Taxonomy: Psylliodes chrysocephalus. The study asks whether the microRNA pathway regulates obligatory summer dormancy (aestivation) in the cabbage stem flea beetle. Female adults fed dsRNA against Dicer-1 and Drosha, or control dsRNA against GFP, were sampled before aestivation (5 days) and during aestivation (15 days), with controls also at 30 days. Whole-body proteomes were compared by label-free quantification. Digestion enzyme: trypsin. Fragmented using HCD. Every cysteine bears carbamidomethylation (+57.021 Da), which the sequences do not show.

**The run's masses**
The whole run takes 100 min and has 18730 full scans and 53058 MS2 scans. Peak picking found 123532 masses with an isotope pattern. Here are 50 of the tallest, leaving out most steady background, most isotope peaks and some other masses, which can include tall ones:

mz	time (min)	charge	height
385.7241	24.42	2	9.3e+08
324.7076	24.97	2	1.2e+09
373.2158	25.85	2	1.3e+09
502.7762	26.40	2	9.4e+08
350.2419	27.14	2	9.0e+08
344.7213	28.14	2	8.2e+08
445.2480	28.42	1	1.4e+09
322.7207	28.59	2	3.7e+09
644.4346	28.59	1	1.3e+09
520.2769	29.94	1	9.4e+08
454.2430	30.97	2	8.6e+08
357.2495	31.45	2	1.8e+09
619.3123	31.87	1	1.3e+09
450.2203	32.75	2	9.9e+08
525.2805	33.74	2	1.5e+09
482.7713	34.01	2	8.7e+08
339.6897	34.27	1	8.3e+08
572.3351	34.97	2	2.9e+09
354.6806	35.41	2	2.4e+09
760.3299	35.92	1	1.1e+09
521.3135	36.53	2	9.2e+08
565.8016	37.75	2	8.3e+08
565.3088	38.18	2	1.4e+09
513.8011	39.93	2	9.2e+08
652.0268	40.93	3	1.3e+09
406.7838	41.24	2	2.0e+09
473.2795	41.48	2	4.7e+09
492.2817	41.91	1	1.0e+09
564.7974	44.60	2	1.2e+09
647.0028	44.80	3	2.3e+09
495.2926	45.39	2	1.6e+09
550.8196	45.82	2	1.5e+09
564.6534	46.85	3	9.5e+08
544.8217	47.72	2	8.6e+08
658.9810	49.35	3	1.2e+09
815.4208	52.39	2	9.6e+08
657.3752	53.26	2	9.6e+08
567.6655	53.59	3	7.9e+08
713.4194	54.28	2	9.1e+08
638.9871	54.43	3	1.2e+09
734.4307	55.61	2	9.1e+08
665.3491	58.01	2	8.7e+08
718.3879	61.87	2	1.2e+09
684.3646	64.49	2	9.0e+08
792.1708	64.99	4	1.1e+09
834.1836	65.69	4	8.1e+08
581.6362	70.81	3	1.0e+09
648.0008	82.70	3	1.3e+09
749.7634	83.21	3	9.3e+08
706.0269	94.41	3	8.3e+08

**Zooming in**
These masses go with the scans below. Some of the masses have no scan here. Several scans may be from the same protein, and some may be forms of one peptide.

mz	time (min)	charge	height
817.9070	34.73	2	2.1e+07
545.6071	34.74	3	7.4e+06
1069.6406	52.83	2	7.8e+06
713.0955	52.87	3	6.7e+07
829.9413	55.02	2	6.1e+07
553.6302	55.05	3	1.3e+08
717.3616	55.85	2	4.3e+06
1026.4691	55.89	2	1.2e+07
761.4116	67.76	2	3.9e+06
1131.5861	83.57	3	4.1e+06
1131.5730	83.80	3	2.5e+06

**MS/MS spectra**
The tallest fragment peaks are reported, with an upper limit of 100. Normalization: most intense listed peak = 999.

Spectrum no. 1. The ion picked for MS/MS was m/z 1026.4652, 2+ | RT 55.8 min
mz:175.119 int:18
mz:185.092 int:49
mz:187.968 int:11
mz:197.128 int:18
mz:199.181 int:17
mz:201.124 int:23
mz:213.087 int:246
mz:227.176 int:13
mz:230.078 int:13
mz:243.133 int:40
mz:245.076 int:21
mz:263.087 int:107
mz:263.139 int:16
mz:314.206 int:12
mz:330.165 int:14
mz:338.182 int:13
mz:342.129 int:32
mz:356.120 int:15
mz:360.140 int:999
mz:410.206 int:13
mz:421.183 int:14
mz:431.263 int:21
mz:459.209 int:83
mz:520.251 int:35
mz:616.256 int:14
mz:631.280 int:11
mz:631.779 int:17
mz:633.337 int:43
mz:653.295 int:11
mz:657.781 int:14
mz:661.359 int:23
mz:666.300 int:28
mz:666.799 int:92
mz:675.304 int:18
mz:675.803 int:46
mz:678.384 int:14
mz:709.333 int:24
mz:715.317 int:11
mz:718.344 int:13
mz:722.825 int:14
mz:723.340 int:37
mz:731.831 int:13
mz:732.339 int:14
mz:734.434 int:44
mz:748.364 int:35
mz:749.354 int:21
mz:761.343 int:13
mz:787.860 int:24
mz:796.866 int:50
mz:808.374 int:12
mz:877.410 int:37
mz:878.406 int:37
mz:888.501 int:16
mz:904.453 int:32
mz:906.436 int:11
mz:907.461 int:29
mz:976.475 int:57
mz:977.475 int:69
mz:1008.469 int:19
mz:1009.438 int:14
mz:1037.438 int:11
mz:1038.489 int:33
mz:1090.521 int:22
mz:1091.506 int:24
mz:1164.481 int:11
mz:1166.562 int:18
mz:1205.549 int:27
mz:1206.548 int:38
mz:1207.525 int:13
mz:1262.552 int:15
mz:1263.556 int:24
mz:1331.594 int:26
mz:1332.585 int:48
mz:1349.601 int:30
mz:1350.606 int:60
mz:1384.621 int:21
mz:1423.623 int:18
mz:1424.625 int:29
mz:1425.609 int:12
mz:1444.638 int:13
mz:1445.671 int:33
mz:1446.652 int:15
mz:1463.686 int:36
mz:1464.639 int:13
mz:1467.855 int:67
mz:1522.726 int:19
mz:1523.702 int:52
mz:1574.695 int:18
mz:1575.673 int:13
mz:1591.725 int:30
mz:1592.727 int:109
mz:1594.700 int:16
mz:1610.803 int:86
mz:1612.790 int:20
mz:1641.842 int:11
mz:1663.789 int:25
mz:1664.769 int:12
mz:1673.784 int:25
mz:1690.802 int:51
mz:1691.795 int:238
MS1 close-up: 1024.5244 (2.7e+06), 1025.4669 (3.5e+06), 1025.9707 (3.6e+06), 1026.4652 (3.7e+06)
Best candidate: APHDVIDEVN(deam)DGSIEVPDE picked at isotope +1
Assignment confidence: possible, 50%
Lower-ranked matches: APHDVIDEVNDGSIEVPDE picked at isotope +2 [possible, 40%]
The 1 Da shift has two readings: isotope or deamidation.
Labelled peaks (top candidate): 263.09: y2, 360.14: y3, 459.21: y4, 421.18: b4, 520.25: b5, 633.34: b6, 748.36: b7, 877.41: b8, 976.48: b9, 1091.51: b10, 1206.55: b11, 1263.56: b12, 1350.61: b13, 675.80: b13++, 1463.69: b14, 732.34: b14++, 1592.73: b15, 796.87: b15++, 1691.80: b16, 245.08: y2-H2O, 342.13: y3-H2O, 1332.59: b13-H2O, 666.80: b13-H2O++, 1445.67: b14-H2O, 1446.65: b14-NH3, 723.34: b14-H2O++, 1574.70: b15-H2O, 1575.67: b15-NH3, 787.86: b15-H2O++, 1673.78: b16-H2O, 1663.79: a16, 185.09: int. PD-CO, 197.13: int. VP, 201.12: int. SI, 213.09: int. PD, 243.13: int. IE, 330.17: int. SIE, 878.41: b8 isotope, 977.48: b9 isotope

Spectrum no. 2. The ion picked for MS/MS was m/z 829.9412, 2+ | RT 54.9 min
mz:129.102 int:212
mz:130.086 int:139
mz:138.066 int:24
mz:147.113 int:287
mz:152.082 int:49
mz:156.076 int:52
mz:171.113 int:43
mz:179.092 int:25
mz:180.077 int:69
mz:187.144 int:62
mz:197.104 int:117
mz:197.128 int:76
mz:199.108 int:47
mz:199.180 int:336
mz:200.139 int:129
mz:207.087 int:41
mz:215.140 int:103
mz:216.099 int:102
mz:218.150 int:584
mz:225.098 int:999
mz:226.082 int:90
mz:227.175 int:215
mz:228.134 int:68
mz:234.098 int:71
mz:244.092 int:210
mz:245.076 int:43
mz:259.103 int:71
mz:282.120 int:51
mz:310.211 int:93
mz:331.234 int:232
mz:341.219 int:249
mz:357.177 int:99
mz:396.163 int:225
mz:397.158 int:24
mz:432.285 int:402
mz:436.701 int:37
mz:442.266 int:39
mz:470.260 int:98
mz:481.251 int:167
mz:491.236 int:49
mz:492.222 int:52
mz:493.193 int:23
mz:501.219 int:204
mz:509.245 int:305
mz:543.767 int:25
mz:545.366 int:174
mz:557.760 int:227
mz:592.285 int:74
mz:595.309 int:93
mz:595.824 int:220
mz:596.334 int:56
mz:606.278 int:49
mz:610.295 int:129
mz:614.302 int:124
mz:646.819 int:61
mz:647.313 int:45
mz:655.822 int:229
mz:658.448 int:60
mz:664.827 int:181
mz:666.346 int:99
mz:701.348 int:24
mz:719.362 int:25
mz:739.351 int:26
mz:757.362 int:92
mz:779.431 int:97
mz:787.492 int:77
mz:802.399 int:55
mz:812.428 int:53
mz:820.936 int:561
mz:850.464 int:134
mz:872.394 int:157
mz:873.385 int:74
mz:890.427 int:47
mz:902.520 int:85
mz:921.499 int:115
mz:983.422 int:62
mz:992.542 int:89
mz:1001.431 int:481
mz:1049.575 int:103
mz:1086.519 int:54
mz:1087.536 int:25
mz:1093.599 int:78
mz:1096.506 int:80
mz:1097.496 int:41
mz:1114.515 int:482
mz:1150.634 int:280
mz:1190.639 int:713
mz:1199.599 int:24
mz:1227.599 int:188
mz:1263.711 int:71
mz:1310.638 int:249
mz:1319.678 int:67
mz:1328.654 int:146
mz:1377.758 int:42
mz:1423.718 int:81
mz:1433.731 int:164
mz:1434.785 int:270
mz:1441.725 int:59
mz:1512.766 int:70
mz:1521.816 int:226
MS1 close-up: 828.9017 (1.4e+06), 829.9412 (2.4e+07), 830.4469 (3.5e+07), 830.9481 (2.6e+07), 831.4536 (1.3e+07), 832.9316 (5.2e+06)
Best candidate: HSGNITFDEIITIAK
Assignment confidence: confident, 99%
Labelled peaks: 147.11: y1, 218.15: y2, 331.23: y3, 432.29: y4, 545.37: y5, 658.45: y6, 787.49: y7, 902.52: y8, 1150.63: y10, 1263.71: y11, 1377.76: y12, 1434.79: y13, 1521.82: y14, 225.10: b2, 282.12: b3, 396.16: b4, 509.25: b5, 610.30: b6, 757.36: b7, 872.39: b8, 436.70: b8++, 1001.43: b9, 501.22: b9++, 1114.52: b10, 557.76: b10++, 1227.60: b11, 614.30: b11++, 1328.65: b12, 664.83: b12++, 1441.73: b13, 1512.77: b14, 129.10: y1-H2O, 130.09: y1-NH3, 200.14: y2-H2O, 207.09: b2-H2O, 491.24: b5-H2O, 492.22: b5-NH3, 592.29: b6-H2O, 739.35: b7-H2O, 983.42: b9-H2O, 1096.51: b10-H2O, 1097.50: b10-NH3, 1310.64: b12-H2O, 655.82: b12-H2O++, 1423.72: b13-H2O, 197.10: a2, 481.25: a5, 1086.52: a10, 1199.60: a11, 820.94: p-H2O++, 187.14: int. IT-CO, 197.13: int. IT-H2O, 199.18: int. II-CO, 215.14: int. IT, 227.18: int. II, 228.13: int. NI, 245.08: int. DE, 259.10: int. SGN, 493.19: int. TFDE

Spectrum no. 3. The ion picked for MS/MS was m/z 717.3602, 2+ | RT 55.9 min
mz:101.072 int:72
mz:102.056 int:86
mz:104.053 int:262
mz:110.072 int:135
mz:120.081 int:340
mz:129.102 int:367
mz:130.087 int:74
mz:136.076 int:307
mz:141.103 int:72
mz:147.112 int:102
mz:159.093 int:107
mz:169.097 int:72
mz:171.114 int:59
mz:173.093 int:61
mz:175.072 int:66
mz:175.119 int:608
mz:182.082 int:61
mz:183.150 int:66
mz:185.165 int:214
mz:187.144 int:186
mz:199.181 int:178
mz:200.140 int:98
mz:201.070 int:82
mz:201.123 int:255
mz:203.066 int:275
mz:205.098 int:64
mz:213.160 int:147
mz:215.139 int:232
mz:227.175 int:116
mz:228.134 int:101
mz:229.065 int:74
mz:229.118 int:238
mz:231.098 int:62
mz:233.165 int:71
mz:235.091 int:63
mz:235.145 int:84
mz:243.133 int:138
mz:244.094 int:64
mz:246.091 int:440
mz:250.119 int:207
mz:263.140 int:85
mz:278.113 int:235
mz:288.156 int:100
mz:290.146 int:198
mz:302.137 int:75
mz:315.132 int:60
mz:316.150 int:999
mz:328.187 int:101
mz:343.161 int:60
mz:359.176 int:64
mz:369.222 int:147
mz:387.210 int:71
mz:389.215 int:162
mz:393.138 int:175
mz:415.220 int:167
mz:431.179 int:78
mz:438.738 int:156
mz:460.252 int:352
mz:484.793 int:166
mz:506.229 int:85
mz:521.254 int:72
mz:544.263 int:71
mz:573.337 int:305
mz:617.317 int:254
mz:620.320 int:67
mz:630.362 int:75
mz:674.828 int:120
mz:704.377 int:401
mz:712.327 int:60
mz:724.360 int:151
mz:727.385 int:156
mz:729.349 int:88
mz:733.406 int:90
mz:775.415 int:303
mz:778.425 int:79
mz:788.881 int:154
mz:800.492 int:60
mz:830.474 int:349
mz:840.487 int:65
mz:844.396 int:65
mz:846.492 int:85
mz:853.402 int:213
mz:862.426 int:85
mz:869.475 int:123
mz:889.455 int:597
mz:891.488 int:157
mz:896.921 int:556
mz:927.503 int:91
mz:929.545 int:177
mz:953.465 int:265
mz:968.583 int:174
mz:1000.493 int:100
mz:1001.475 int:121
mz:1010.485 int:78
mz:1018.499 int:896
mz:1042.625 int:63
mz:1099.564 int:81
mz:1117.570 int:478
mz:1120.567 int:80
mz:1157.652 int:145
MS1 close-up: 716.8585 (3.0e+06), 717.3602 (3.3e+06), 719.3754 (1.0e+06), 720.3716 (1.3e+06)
Best candidate: SDIVENAMLAVDR picked at isotope +1
Assignment confidence: confident, 99%
Labelled peaks: 175.12: y1, 290.15: y2, 389.22: y3, 460.25: y4, 573.34: y5, 704.38: y6, 775.42: y7, 889.46: y8, 1018.50: y9, 1117.57: y10, 203.07: b2, 316.15: b3, 415.22: b4, 544.26: b5, 729.35: b7, 1000.49: y9-H2O, 1001.48: y9-NH3, 1099.56: y10-H2O, 175.07: a2, 288.16: a3, 315.13: int. ENA, 328.19: int. DIV, 343.16: int. VEN, 387.21: int. AMLA, 102.06: Imm-E, 104.05: Imm-M

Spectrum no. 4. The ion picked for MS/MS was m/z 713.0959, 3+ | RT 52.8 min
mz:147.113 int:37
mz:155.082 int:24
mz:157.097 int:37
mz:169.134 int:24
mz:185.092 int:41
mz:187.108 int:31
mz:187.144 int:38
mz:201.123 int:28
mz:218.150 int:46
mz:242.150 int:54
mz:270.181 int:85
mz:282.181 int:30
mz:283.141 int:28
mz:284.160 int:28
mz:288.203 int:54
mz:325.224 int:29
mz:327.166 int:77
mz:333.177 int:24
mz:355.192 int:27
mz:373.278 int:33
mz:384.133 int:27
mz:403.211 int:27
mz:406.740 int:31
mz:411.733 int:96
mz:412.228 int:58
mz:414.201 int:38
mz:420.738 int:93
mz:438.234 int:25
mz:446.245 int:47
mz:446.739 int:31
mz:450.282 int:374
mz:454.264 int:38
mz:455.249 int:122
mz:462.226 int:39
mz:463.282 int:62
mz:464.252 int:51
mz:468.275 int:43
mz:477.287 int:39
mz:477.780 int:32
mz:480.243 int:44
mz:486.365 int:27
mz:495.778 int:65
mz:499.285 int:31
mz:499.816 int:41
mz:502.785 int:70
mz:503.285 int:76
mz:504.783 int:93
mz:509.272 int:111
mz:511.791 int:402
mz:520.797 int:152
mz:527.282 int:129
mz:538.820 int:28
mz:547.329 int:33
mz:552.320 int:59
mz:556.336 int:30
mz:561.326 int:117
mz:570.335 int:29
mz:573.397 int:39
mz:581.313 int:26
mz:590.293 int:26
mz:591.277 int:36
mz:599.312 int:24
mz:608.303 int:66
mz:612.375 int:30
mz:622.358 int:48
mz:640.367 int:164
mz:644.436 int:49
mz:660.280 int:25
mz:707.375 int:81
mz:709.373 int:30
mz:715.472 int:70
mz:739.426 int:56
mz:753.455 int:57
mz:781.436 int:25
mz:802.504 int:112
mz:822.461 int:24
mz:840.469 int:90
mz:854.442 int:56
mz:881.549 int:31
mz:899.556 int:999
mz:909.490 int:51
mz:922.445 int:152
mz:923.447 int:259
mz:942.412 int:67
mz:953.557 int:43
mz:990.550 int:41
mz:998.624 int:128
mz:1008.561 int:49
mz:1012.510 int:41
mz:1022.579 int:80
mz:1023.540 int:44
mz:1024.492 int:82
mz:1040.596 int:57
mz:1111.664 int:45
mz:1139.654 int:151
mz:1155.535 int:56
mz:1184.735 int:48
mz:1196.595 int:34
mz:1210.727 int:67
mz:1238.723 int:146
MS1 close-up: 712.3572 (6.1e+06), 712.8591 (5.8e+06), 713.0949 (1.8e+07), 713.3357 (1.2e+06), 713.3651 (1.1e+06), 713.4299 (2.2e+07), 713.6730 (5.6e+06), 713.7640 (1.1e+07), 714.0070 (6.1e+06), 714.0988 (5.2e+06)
Best candidate: IQNRQATITIVPSAASLIIK
Assignment confidence: likely, 70%
Lower-ranked matches: something unlisted [unlikely, 30%]
Labelled peaks: 147.11: y1, 373.28: y3, 187.14: y3++, 486.37: y4, 573.40: y5, 644.44: y6, 715.47: y7, 802.50: y8, 899.56: y9, 450.28: y9++, 998.62: y10, 499.82: y10++, 242.15: b2, 1139.65: b10, 570.34: b10++, 1238.72: b11, 881.55: y9-H2O, 454.26: b8-H2O++, 1008.56: b9-H2O, 504.78: b9-H2O++, 561.33: b10-H2O++, 1111.66: a10, 1210.73: a11, 284.16: int. VPS, 327.17: int. PSAA, 414.20: int. PSAAS, 527.28: int. PSAASL
Another precursor seems to contribute: GPQLYHMDPSGTFVQFDAK, 3+, precursor 713.34. Ions: 155.08: b2, 218.15: y2, 283.14: b3, 333.18: y3, 480.24: y4, 608.30: y5, 707.38: y6, 854.44: y7, 942.41: b8, 1012.51: y9, 1196.60: y11

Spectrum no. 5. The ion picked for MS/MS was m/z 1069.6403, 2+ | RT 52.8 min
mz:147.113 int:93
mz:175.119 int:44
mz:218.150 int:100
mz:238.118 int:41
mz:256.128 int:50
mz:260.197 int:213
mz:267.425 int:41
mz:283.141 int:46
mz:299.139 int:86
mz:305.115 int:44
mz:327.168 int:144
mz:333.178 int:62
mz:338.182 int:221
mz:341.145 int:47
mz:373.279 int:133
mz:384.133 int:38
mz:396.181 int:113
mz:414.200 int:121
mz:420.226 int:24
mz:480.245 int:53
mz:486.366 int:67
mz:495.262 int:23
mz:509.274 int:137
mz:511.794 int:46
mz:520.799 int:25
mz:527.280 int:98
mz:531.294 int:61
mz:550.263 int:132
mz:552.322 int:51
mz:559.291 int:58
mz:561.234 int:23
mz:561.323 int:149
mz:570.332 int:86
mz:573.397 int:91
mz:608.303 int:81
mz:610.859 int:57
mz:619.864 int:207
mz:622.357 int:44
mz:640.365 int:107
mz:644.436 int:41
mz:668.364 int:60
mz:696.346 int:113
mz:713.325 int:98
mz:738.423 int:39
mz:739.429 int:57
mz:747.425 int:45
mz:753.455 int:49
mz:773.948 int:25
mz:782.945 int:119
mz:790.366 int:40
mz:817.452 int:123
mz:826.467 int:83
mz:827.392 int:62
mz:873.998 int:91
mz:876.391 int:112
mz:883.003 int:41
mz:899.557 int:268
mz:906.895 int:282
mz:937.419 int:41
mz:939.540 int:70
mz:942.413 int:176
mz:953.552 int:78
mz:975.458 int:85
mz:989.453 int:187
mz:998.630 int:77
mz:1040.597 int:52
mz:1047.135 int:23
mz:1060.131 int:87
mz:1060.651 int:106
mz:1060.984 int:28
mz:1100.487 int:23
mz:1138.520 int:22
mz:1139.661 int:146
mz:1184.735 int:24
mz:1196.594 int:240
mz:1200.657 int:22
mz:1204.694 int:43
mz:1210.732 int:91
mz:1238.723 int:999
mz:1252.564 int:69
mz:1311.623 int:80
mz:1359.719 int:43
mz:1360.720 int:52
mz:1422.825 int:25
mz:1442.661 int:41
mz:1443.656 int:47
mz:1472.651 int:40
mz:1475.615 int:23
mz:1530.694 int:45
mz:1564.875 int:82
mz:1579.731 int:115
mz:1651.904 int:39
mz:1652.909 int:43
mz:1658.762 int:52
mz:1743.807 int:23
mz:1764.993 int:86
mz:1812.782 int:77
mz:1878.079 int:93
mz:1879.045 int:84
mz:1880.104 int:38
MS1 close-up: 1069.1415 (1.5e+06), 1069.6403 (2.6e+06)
Best candidate: IQNRQATITIVPSAASLIIK picked at isotope +1
Assignment confidence: possible, 40%
Lower-ranked matches: IQNRQATITVIPSAASLIIK picked at isotope +1 [unlikely, 30%]; something unlisted [unlikely, 30%]
These differ by one swap of neighbours.
Labelled peaks (top candidate): 147.11: y1, 260.20: y2, 373.28: y3, 486.37: y4, 573.40: y5, 644.44: y6, 899.56: y9, 998.63: y10, 1139.66: b10, 570.33: b10++, 1238.72: b11, 619.86: b11++, 1422.83: b13, 747.43: b14++, 1564.88: b15, 782.95: b15++, 1651.90: b16, 826.47: b16++, 1764.99: b17, 883.00: b17++, 1878.08: b18, 939.54: b18++, 338.18: b3-H2O, 495.26: b4-NH3, 561.32: b10-H2O++, 610.86: b11-H2O++, 738.42: b14-H2O++, 773.95: b15-H2O++, 817.45: b16-H2O++, 874.00: b17-H2O++, 1210.73: a11, 1060.13: p-H2O++, 238.12: int. PSA-H2O, 256.13: int. PSA, 327.17: int. PSAA, 414.20: int. PSAAS, 527.28: int. PSAASL, 1652.91: b16 isotope

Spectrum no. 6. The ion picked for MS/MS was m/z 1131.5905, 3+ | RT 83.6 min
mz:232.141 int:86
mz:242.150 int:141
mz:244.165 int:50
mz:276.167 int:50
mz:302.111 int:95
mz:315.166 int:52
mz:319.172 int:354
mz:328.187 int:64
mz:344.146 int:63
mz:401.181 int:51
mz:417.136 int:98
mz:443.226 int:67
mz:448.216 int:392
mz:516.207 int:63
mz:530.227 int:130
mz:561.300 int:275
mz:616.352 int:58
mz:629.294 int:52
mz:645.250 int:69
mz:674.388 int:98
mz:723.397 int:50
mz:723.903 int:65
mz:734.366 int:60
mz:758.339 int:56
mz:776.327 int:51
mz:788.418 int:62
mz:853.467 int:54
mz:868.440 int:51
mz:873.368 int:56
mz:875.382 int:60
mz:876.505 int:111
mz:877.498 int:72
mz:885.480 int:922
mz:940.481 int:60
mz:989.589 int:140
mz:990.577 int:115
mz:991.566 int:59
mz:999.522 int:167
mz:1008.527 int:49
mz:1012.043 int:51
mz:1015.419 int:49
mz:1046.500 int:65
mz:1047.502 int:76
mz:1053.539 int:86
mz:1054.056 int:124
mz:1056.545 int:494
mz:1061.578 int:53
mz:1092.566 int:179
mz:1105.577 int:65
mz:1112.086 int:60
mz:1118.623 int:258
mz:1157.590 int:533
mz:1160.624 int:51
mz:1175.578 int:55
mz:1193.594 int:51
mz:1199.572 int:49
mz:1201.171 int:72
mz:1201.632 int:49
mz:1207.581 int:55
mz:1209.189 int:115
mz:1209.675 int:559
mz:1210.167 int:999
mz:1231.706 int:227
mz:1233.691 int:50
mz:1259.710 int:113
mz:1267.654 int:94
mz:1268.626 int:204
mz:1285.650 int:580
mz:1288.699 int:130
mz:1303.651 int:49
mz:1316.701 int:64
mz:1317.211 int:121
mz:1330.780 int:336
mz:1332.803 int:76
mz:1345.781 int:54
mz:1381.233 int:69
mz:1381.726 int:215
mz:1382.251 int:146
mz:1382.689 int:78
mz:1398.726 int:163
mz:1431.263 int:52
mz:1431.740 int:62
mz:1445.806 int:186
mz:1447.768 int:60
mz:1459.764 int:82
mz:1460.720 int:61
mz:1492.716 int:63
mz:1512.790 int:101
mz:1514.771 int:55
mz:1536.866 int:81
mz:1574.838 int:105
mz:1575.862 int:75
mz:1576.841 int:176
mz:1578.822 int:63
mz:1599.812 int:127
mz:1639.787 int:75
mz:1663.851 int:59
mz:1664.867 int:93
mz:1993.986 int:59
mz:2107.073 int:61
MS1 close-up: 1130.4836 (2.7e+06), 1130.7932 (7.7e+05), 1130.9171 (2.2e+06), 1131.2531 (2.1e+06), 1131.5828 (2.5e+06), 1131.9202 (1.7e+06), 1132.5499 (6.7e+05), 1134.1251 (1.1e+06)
Best candidate: GIAVGIDHLLELVDMSQSNIQTGNPNLLESGR picked at isotope +2
Assignment confidence: likely, 75%
Lower-ranked matches: GIAVGIDHLLELVDMSQ(deam)SNIQTGNPNLLESGR picked at isotope +1 [unlikely, 25%]
The 1 Da shift has two readings: isotope or deamidation.
Labelled peaks (top candidate): 232.14: y2, 319.17: y3, 448.22: y4, 561.30: y5, 674.39: y6, 788.42: y7, 885.48: y8, 999.52: y9, 1056.55: y10, 1157.59: y11, 1285.65: y12, 1398.73: y13, 1512.79: y14, 1599.81: y15, 242.15: b3, 876.51: b9, 989.59: b10, 1118.62: b11, 1231.71: b12, 616.35: b12++, 1330.78: b13, 1445.81: b14, 723.40: b14++, 1576.84: b15, 1663.85: b16, 1053.54: b20++, 868.44: y8-NH3, 1267.65: y12-H2O, 1268.63: y12-NH3, 1381.73: y13-NH3, 315.17: int. SNI, 328.19: int. LVD, 401.18: int. QTGN, 443.23: int. QSNI, 723.90: b14++ isotope, 1664.87: b16 isotope

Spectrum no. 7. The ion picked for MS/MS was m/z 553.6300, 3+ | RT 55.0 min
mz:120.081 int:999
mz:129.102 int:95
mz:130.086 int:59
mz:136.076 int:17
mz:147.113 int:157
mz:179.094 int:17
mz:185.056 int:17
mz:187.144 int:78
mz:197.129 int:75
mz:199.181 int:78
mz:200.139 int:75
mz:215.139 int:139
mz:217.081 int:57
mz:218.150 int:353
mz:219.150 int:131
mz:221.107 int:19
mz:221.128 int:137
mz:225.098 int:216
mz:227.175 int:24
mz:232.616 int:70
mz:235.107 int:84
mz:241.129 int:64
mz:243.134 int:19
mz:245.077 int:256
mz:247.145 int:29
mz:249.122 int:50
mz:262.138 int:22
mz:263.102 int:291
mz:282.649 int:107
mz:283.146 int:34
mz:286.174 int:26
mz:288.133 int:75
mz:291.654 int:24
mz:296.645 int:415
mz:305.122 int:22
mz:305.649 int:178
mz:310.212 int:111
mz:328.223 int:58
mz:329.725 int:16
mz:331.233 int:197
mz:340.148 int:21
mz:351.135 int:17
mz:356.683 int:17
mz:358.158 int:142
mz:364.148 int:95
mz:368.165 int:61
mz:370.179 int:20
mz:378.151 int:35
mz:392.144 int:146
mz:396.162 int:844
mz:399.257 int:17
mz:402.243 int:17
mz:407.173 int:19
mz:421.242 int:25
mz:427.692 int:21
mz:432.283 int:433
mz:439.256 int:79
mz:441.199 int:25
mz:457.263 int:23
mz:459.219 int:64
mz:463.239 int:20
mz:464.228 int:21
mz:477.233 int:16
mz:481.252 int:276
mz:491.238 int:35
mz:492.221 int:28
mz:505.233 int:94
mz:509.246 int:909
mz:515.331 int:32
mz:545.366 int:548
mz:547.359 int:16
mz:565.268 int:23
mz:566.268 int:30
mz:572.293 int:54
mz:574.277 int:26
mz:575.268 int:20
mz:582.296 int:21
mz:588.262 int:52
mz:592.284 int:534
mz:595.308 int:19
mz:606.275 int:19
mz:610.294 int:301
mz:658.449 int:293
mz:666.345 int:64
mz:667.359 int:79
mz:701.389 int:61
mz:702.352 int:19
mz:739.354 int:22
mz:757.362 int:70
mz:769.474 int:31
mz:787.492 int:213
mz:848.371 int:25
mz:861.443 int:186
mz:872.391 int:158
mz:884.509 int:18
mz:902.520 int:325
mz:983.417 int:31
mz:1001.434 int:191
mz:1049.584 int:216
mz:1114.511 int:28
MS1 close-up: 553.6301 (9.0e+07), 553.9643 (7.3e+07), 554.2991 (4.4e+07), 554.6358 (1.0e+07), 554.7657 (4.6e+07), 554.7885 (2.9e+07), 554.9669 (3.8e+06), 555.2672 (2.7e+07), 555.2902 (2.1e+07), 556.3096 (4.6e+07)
Same neutral mass as scan 2, at another charge and at about the same time. Shared peaks include scan 2's y1, y2, y3, y4, y5, y6, y7 and y8.
Best candidate: HSGNITFDEIITIAK
Assignment confidence: confident, 99%
Labelled peaks: 147.11: y1, 218.15: y2, 331.23: y3, 432.28: y4, 545.37: y5, 658.45: y6, 329.73: y6++, 787.49: y7, 902.52: y8, 1049.58: y9, 225.10: b2, 396.16: b4, 509.25: b5, 610.29: b6, 305.65: b6++, 757.36: b7, 872.39: b8, 1001.43: b9, 1114.51: b10, 129.10: y1-H2O, 130.09: y1-NH3, 200.14: y2-H2O, 769.47: y7-H2O, 884.51: y8-H2O, 378.15: b4-H2O, 491.24: b5-H2O, 492.22: b5-NH3, 592.28: b6-H2O, 296.65: b6-H2O++, 739.35: b7-H2O, 370.18: b7-H2O++, 427.69: b8-H2O++, 983.42: b9-H2O, 368.17: a4, 481.25: a5, 582.30: a6, 187.14: int. IT-CO, 197.13: int. IT-H2O, 199.18: int. II-CO, 215.14: int. IT, 217.08: int. DE-CO, 221.13: int. TF-CO, 227.18: int. II, 235.11: int. FD-CO, 243.13: int. EI, 245.08: int. DE, 249.12: int. TF, 263.10: int. FD, 286.17: int. TIA, 310.21: int. IIT-H2O, 328.22: int. IIT, 340.15: int. DEI-H2O, 358.16: int. DEI, 364.15: int. TFD, 392.14: int. FDE, 399.26: int. ITIA, 457.26: int. EIIT, 477.23: int. ITFD, 505.23: int. FDEI, 120.08: Imm-F
Another precursor seems to contribute: FVCWLLNR, 2+, precursor 554.29. Ions: 247.15: b2, 402.24: y3, 407.17: b3, 515.33: y4, 861.44: y6

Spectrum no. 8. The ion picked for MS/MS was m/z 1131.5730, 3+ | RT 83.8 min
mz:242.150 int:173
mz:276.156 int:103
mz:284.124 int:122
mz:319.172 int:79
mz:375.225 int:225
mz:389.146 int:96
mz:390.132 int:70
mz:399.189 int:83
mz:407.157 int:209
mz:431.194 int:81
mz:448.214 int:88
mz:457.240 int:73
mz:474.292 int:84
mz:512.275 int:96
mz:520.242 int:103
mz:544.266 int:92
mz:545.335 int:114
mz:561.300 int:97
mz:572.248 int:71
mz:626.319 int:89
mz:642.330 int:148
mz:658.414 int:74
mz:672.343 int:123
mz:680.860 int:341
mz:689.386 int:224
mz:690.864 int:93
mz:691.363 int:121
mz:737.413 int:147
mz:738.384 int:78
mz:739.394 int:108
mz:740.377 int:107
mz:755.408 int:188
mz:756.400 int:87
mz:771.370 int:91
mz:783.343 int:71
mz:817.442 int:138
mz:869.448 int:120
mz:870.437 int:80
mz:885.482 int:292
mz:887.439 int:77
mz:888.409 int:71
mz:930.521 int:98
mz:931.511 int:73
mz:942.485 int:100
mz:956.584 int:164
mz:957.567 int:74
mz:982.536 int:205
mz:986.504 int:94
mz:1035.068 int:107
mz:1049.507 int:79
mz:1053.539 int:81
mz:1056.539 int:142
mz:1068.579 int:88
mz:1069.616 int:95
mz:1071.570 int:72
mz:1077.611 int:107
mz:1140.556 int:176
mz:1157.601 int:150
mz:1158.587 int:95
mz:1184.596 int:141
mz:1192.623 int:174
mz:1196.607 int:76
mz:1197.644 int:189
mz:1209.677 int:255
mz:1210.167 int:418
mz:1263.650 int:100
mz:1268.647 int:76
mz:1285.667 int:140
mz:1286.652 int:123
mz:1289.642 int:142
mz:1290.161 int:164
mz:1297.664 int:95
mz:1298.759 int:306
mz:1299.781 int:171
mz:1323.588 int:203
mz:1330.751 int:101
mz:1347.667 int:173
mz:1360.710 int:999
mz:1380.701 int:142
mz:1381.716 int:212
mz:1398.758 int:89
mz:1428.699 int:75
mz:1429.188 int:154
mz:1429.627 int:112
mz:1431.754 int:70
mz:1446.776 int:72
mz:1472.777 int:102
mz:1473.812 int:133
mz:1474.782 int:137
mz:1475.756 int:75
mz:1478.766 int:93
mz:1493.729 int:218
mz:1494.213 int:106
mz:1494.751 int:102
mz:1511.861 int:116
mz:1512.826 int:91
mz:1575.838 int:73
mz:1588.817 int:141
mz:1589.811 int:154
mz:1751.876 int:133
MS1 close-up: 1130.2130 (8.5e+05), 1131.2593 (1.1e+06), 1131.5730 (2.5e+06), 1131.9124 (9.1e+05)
Best candidate: GIAVGIDHLLELVDMSQSN(deam)IQTGNPNLLESGR picked at isotope +1
Assignment confidence: unlikely, 35%
Lower-ranked matches: GIAVGIDHLLELVDMSQSNIQTGNPNLLESGR picked at isotope +2 [unlikely, 25%]; GIAVGIDHLLELVDMSQSNIQ(deam)TGNPNLLESGR picked at isotope +1 [unlikely, 20%]; GIAVGIDHLLELVDMSQ(deam)SNIQTGNPNLLESGR picked at isotope +1 [unlikely, 10%]
The 1 Da shift has two readings: isotope or deamidation.
Labelled peaks (top candidate): 319.17: y3, 448.21: y4, 561.30: y5, 885.48: y8, 1056.54: y10, 1157.60: y11, 1285.67: y12, 1398.76: y13, 242.15: b3, 1330.75: b13, 1472.78: b28++, 431.19: y4-NH3, 544.27: y5-NH3, 1140.56: y11-NH3, 1268.65: y12-NH3, 1380.70: y13-H2O, 1381.72: y13-NH3, 690.86: y13-H2O++, 691.36: y13-NH3++

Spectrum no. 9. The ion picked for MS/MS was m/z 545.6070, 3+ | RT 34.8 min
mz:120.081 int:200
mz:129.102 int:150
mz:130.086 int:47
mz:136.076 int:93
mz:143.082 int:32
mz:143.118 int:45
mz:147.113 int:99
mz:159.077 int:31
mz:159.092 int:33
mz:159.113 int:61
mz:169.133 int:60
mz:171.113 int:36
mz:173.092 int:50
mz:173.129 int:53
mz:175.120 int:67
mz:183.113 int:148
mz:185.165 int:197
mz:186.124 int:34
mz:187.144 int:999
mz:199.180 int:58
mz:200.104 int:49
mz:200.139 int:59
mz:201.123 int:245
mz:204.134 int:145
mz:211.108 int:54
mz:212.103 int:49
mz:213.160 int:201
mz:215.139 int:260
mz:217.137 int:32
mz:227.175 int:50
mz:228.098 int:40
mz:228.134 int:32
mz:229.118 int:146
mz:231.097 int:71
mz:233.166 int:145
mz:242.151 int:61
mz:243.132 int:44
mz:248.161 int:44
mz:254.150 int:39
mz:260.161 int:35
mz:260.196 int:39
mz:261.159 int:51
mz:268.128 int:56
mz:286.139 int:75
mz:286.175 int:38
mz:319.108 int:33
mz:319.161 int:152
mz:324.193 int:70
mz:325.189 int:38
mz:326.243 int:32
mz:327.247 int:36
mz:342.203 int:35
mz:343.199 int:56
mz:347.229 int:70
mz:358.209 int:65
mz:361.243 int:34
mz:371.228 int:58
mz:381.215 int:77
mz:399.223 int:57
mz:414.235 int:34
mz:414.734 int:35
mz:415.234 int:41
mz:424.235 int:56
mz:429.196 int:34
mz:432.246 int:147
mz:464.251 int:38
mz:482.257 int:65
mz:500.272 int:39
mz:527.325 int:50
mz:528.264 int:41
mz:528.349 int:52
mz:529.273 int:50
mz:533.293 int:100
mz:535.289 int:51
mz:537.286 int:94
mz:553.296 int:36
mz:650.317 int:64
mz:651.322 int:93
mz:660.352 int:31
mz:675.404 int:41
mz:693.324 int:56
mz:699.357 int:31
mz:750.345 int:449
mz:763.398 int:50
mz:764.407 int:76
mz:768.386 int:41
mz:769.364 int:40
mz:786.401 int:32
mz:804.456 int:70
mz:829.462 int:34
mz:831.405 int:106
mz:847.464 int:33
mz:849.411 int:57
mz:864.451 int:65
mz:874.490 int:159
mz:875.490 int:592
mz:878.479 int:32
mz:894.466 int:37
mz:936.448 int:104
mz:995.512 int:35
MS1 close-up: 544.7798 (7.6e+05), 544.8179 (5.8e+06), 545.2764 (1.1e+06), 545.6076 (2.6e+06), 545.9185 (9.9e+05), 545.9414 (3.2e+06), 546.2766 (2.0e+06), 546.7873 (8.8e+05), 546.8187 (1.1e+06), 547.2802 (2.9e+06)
Best candidate: EVLGTAQSVGCTIDGK
Assignment confidence: confident, 99%
Labelled peaks: 147.11: y1, 204.13: y2, 319.16: y3, 432.25: y4, 533.29: y5, 693.32: y6, 750.35: y7, 849.41: y8, 936.45: y9, 229.12: b2, 342.20: b3, 399.22: b4, 500.27: b5, 786.40: b8, 129.10: y1-H2O, 130.09: y1-NH3, 186.12: y2-H2O, 414.24: y4-H2O, 831.41: y8-H2O, 211.11: b2-H2O, 324.19: b3-H2O, 381.22: b4-H2O, 482.26: b5-H2O, 553.30: b6-H2O, 768.39: b8-H2O, 201.12: a2, 371.23: a4, 286.14: int. IDG, 319.11: int. GCT, 343.20: int. LGTA

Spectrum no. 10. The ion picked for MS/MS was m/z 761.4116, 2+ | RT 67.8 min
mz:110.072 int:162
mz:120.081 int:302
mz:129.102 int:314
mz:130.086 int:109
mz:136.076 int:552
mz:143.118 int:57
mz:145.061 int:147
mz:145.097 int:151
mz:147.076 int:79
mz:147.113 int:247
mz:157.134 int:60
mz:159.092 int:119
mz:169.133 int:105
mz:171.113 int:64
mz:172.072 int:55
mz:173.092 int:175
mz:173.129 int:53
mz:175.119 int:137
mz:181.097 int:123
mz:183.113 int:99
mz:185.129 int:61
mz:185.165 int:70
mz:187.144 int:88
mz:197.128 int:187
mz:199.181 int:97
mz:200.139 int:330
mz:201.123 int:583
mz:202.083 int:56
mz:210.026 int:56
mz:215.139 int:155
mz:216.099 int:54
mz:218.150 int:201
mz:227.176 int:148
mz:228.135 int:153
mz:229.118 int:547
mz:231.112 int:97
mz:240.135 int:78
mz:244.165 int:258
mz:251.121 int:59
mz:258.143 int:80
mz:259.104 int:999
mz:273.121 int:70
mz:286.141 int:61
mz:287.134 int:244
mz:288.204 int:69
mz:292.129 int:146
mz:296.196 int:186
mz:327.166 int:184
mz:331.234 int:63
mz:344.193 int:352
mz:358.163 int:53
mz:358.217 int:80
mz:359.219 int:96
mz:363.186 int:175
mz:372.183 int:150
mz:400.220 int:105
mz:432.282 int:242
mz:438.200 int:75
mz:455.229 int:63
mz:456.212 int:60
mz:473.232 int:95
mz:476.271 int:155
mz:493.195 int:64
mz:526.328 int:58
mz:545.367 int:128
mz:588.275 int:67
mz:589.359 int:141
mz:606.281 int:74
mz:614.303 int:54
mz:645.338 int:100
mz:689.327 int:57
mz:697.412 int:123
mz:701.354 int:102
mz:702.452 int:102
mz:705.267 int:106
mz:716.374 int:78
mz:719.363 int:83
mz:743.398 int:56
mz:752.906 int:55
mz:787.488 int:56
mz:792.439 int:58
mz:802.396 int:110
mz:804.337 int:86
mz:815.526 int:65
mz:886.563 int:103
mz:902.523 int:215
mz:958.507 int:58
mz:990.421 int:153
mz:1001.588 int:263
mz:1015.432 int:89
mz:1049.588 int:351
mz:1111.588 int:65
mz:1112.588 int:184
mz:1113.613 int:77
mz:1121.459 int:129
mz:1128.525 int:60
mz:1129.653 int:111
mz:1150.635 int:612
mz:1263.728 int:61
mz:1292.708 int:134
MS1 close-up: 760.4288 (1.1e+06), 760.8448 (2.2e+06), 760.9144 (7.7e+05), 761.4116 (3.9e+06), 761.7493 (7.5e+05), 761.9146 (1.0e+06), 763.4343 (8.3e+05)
Against scan 2, this peptide measures about 137.06 Da lighter. The peaks in common include scan 2's y2, y3, y4, y5, y7, y8, y10 and y11. Moved by the same mass: that scan's b3 to 145.06 (b2 here), b4 to 259.10 (b3 here), b6 to 473.23 (b5 here).
Best candidate: SGNITFDEIITIAK
Assignment confidence: confident, 99%
Labelled peaks: 147.11: y1, 218.15: y2, 331.23: y3, 432.28: y4, 545.37: y5, 787.49: y7, 902.52: y8, 1049.59: y9, 1150.64: y10, 1263.73: y11, 145.06: b2, 259.10: b3, 473.23: b5, 129.10: y1-H2O, 130.09: y1-NH3, 200.14: y2-H2O, 201.12: y2-NH3, 455.23: b5-H2O, 456.21: b5-NH3, 231.11: a3, 752.91: p-NH3++, 358.16: int. DEI, 493.20: int. TFDE, 120.08: Imm-F

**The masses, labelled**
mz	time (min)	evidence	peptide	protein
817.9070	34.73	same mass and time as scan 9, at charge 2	EVLGTAQSVGCTIDGK	Large ribosomal subunit protein uL11 (A0A9P0D3H5)
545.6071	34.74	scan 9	EVLGTAQSVGCTIDGK	Large ribosomal subunit protein uL11 (A0A9P0D3H5)
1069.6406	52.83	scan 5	IQNRQATITIVPSAASLIIK picked at isotope +1 (only a guess)	-
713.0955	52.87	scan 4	IQNRQATITIVPSAASLIIK (uncertain)	-
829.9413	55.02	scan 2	HSGNITFDEIITIAK	Large ribosomal subunit protein uL11 (A0A9P0D3H5)
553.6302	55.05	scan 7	HSGNITFDEIITIAK	Large ribosomal subunit protein uL11 (A0A9P0D3H5)
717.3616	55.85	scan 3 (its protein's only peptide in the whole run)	SDIVENAMLAVDR picked at isotope +1	Protein-L-isoaspartate(D-aspartate) O-methyltransferase (A0A9P0CHX1) (rests on one peptide)
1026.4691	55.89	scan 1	APHDVIDEVN(deam)DGSIEVPDE picked at isotope +1 (uncertain)	Large ribosomal subunit protein uL11 (A0A9P0D3H5)
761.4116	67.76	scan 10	SGNITFDEIITIAK	Large ribosomal subunit protein uL11 (A0A9P0D3H5)
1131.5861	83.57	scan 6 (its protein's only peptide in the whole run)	GIAVGIDHLLELVDMSQSNIQTGNPNLLESGR picked at isotope +2 (uncertain)	Protein-L-isoaspartate(D-aspartate) O-methyltransferase (A0A9P0CHX1) (rests on one peptide)
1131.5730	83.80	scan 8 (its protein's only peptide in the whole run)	GIAVGIDHLLELVDMSQSN(deam)IQTGNPNLLESGR picked at isotope +1 (uncertain)	Protein-L-isoaspartate(D-aspartate) O-methyltransferase (A0A9P0CHX1) (rests on one peptide)

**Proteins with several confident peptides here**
- Scans 1, 2, 7, 9 and 10: 4 peptides of Large ribosomal subunit protein uL11 (PSYICH_LOCUS11507, A0A9P0D3H5). These scans cover residues 100-114 and 131-165 of its 165 residues.
- Scans 3, 6 and 8: 2 peptides of Protein-L-isoaspartate(D-aspartate) O-methyltransferase (PSYICH_LOCUS1285, A0A9P0CHX1). These scans cover residues 40-52 and 119-150 of its 242 residues.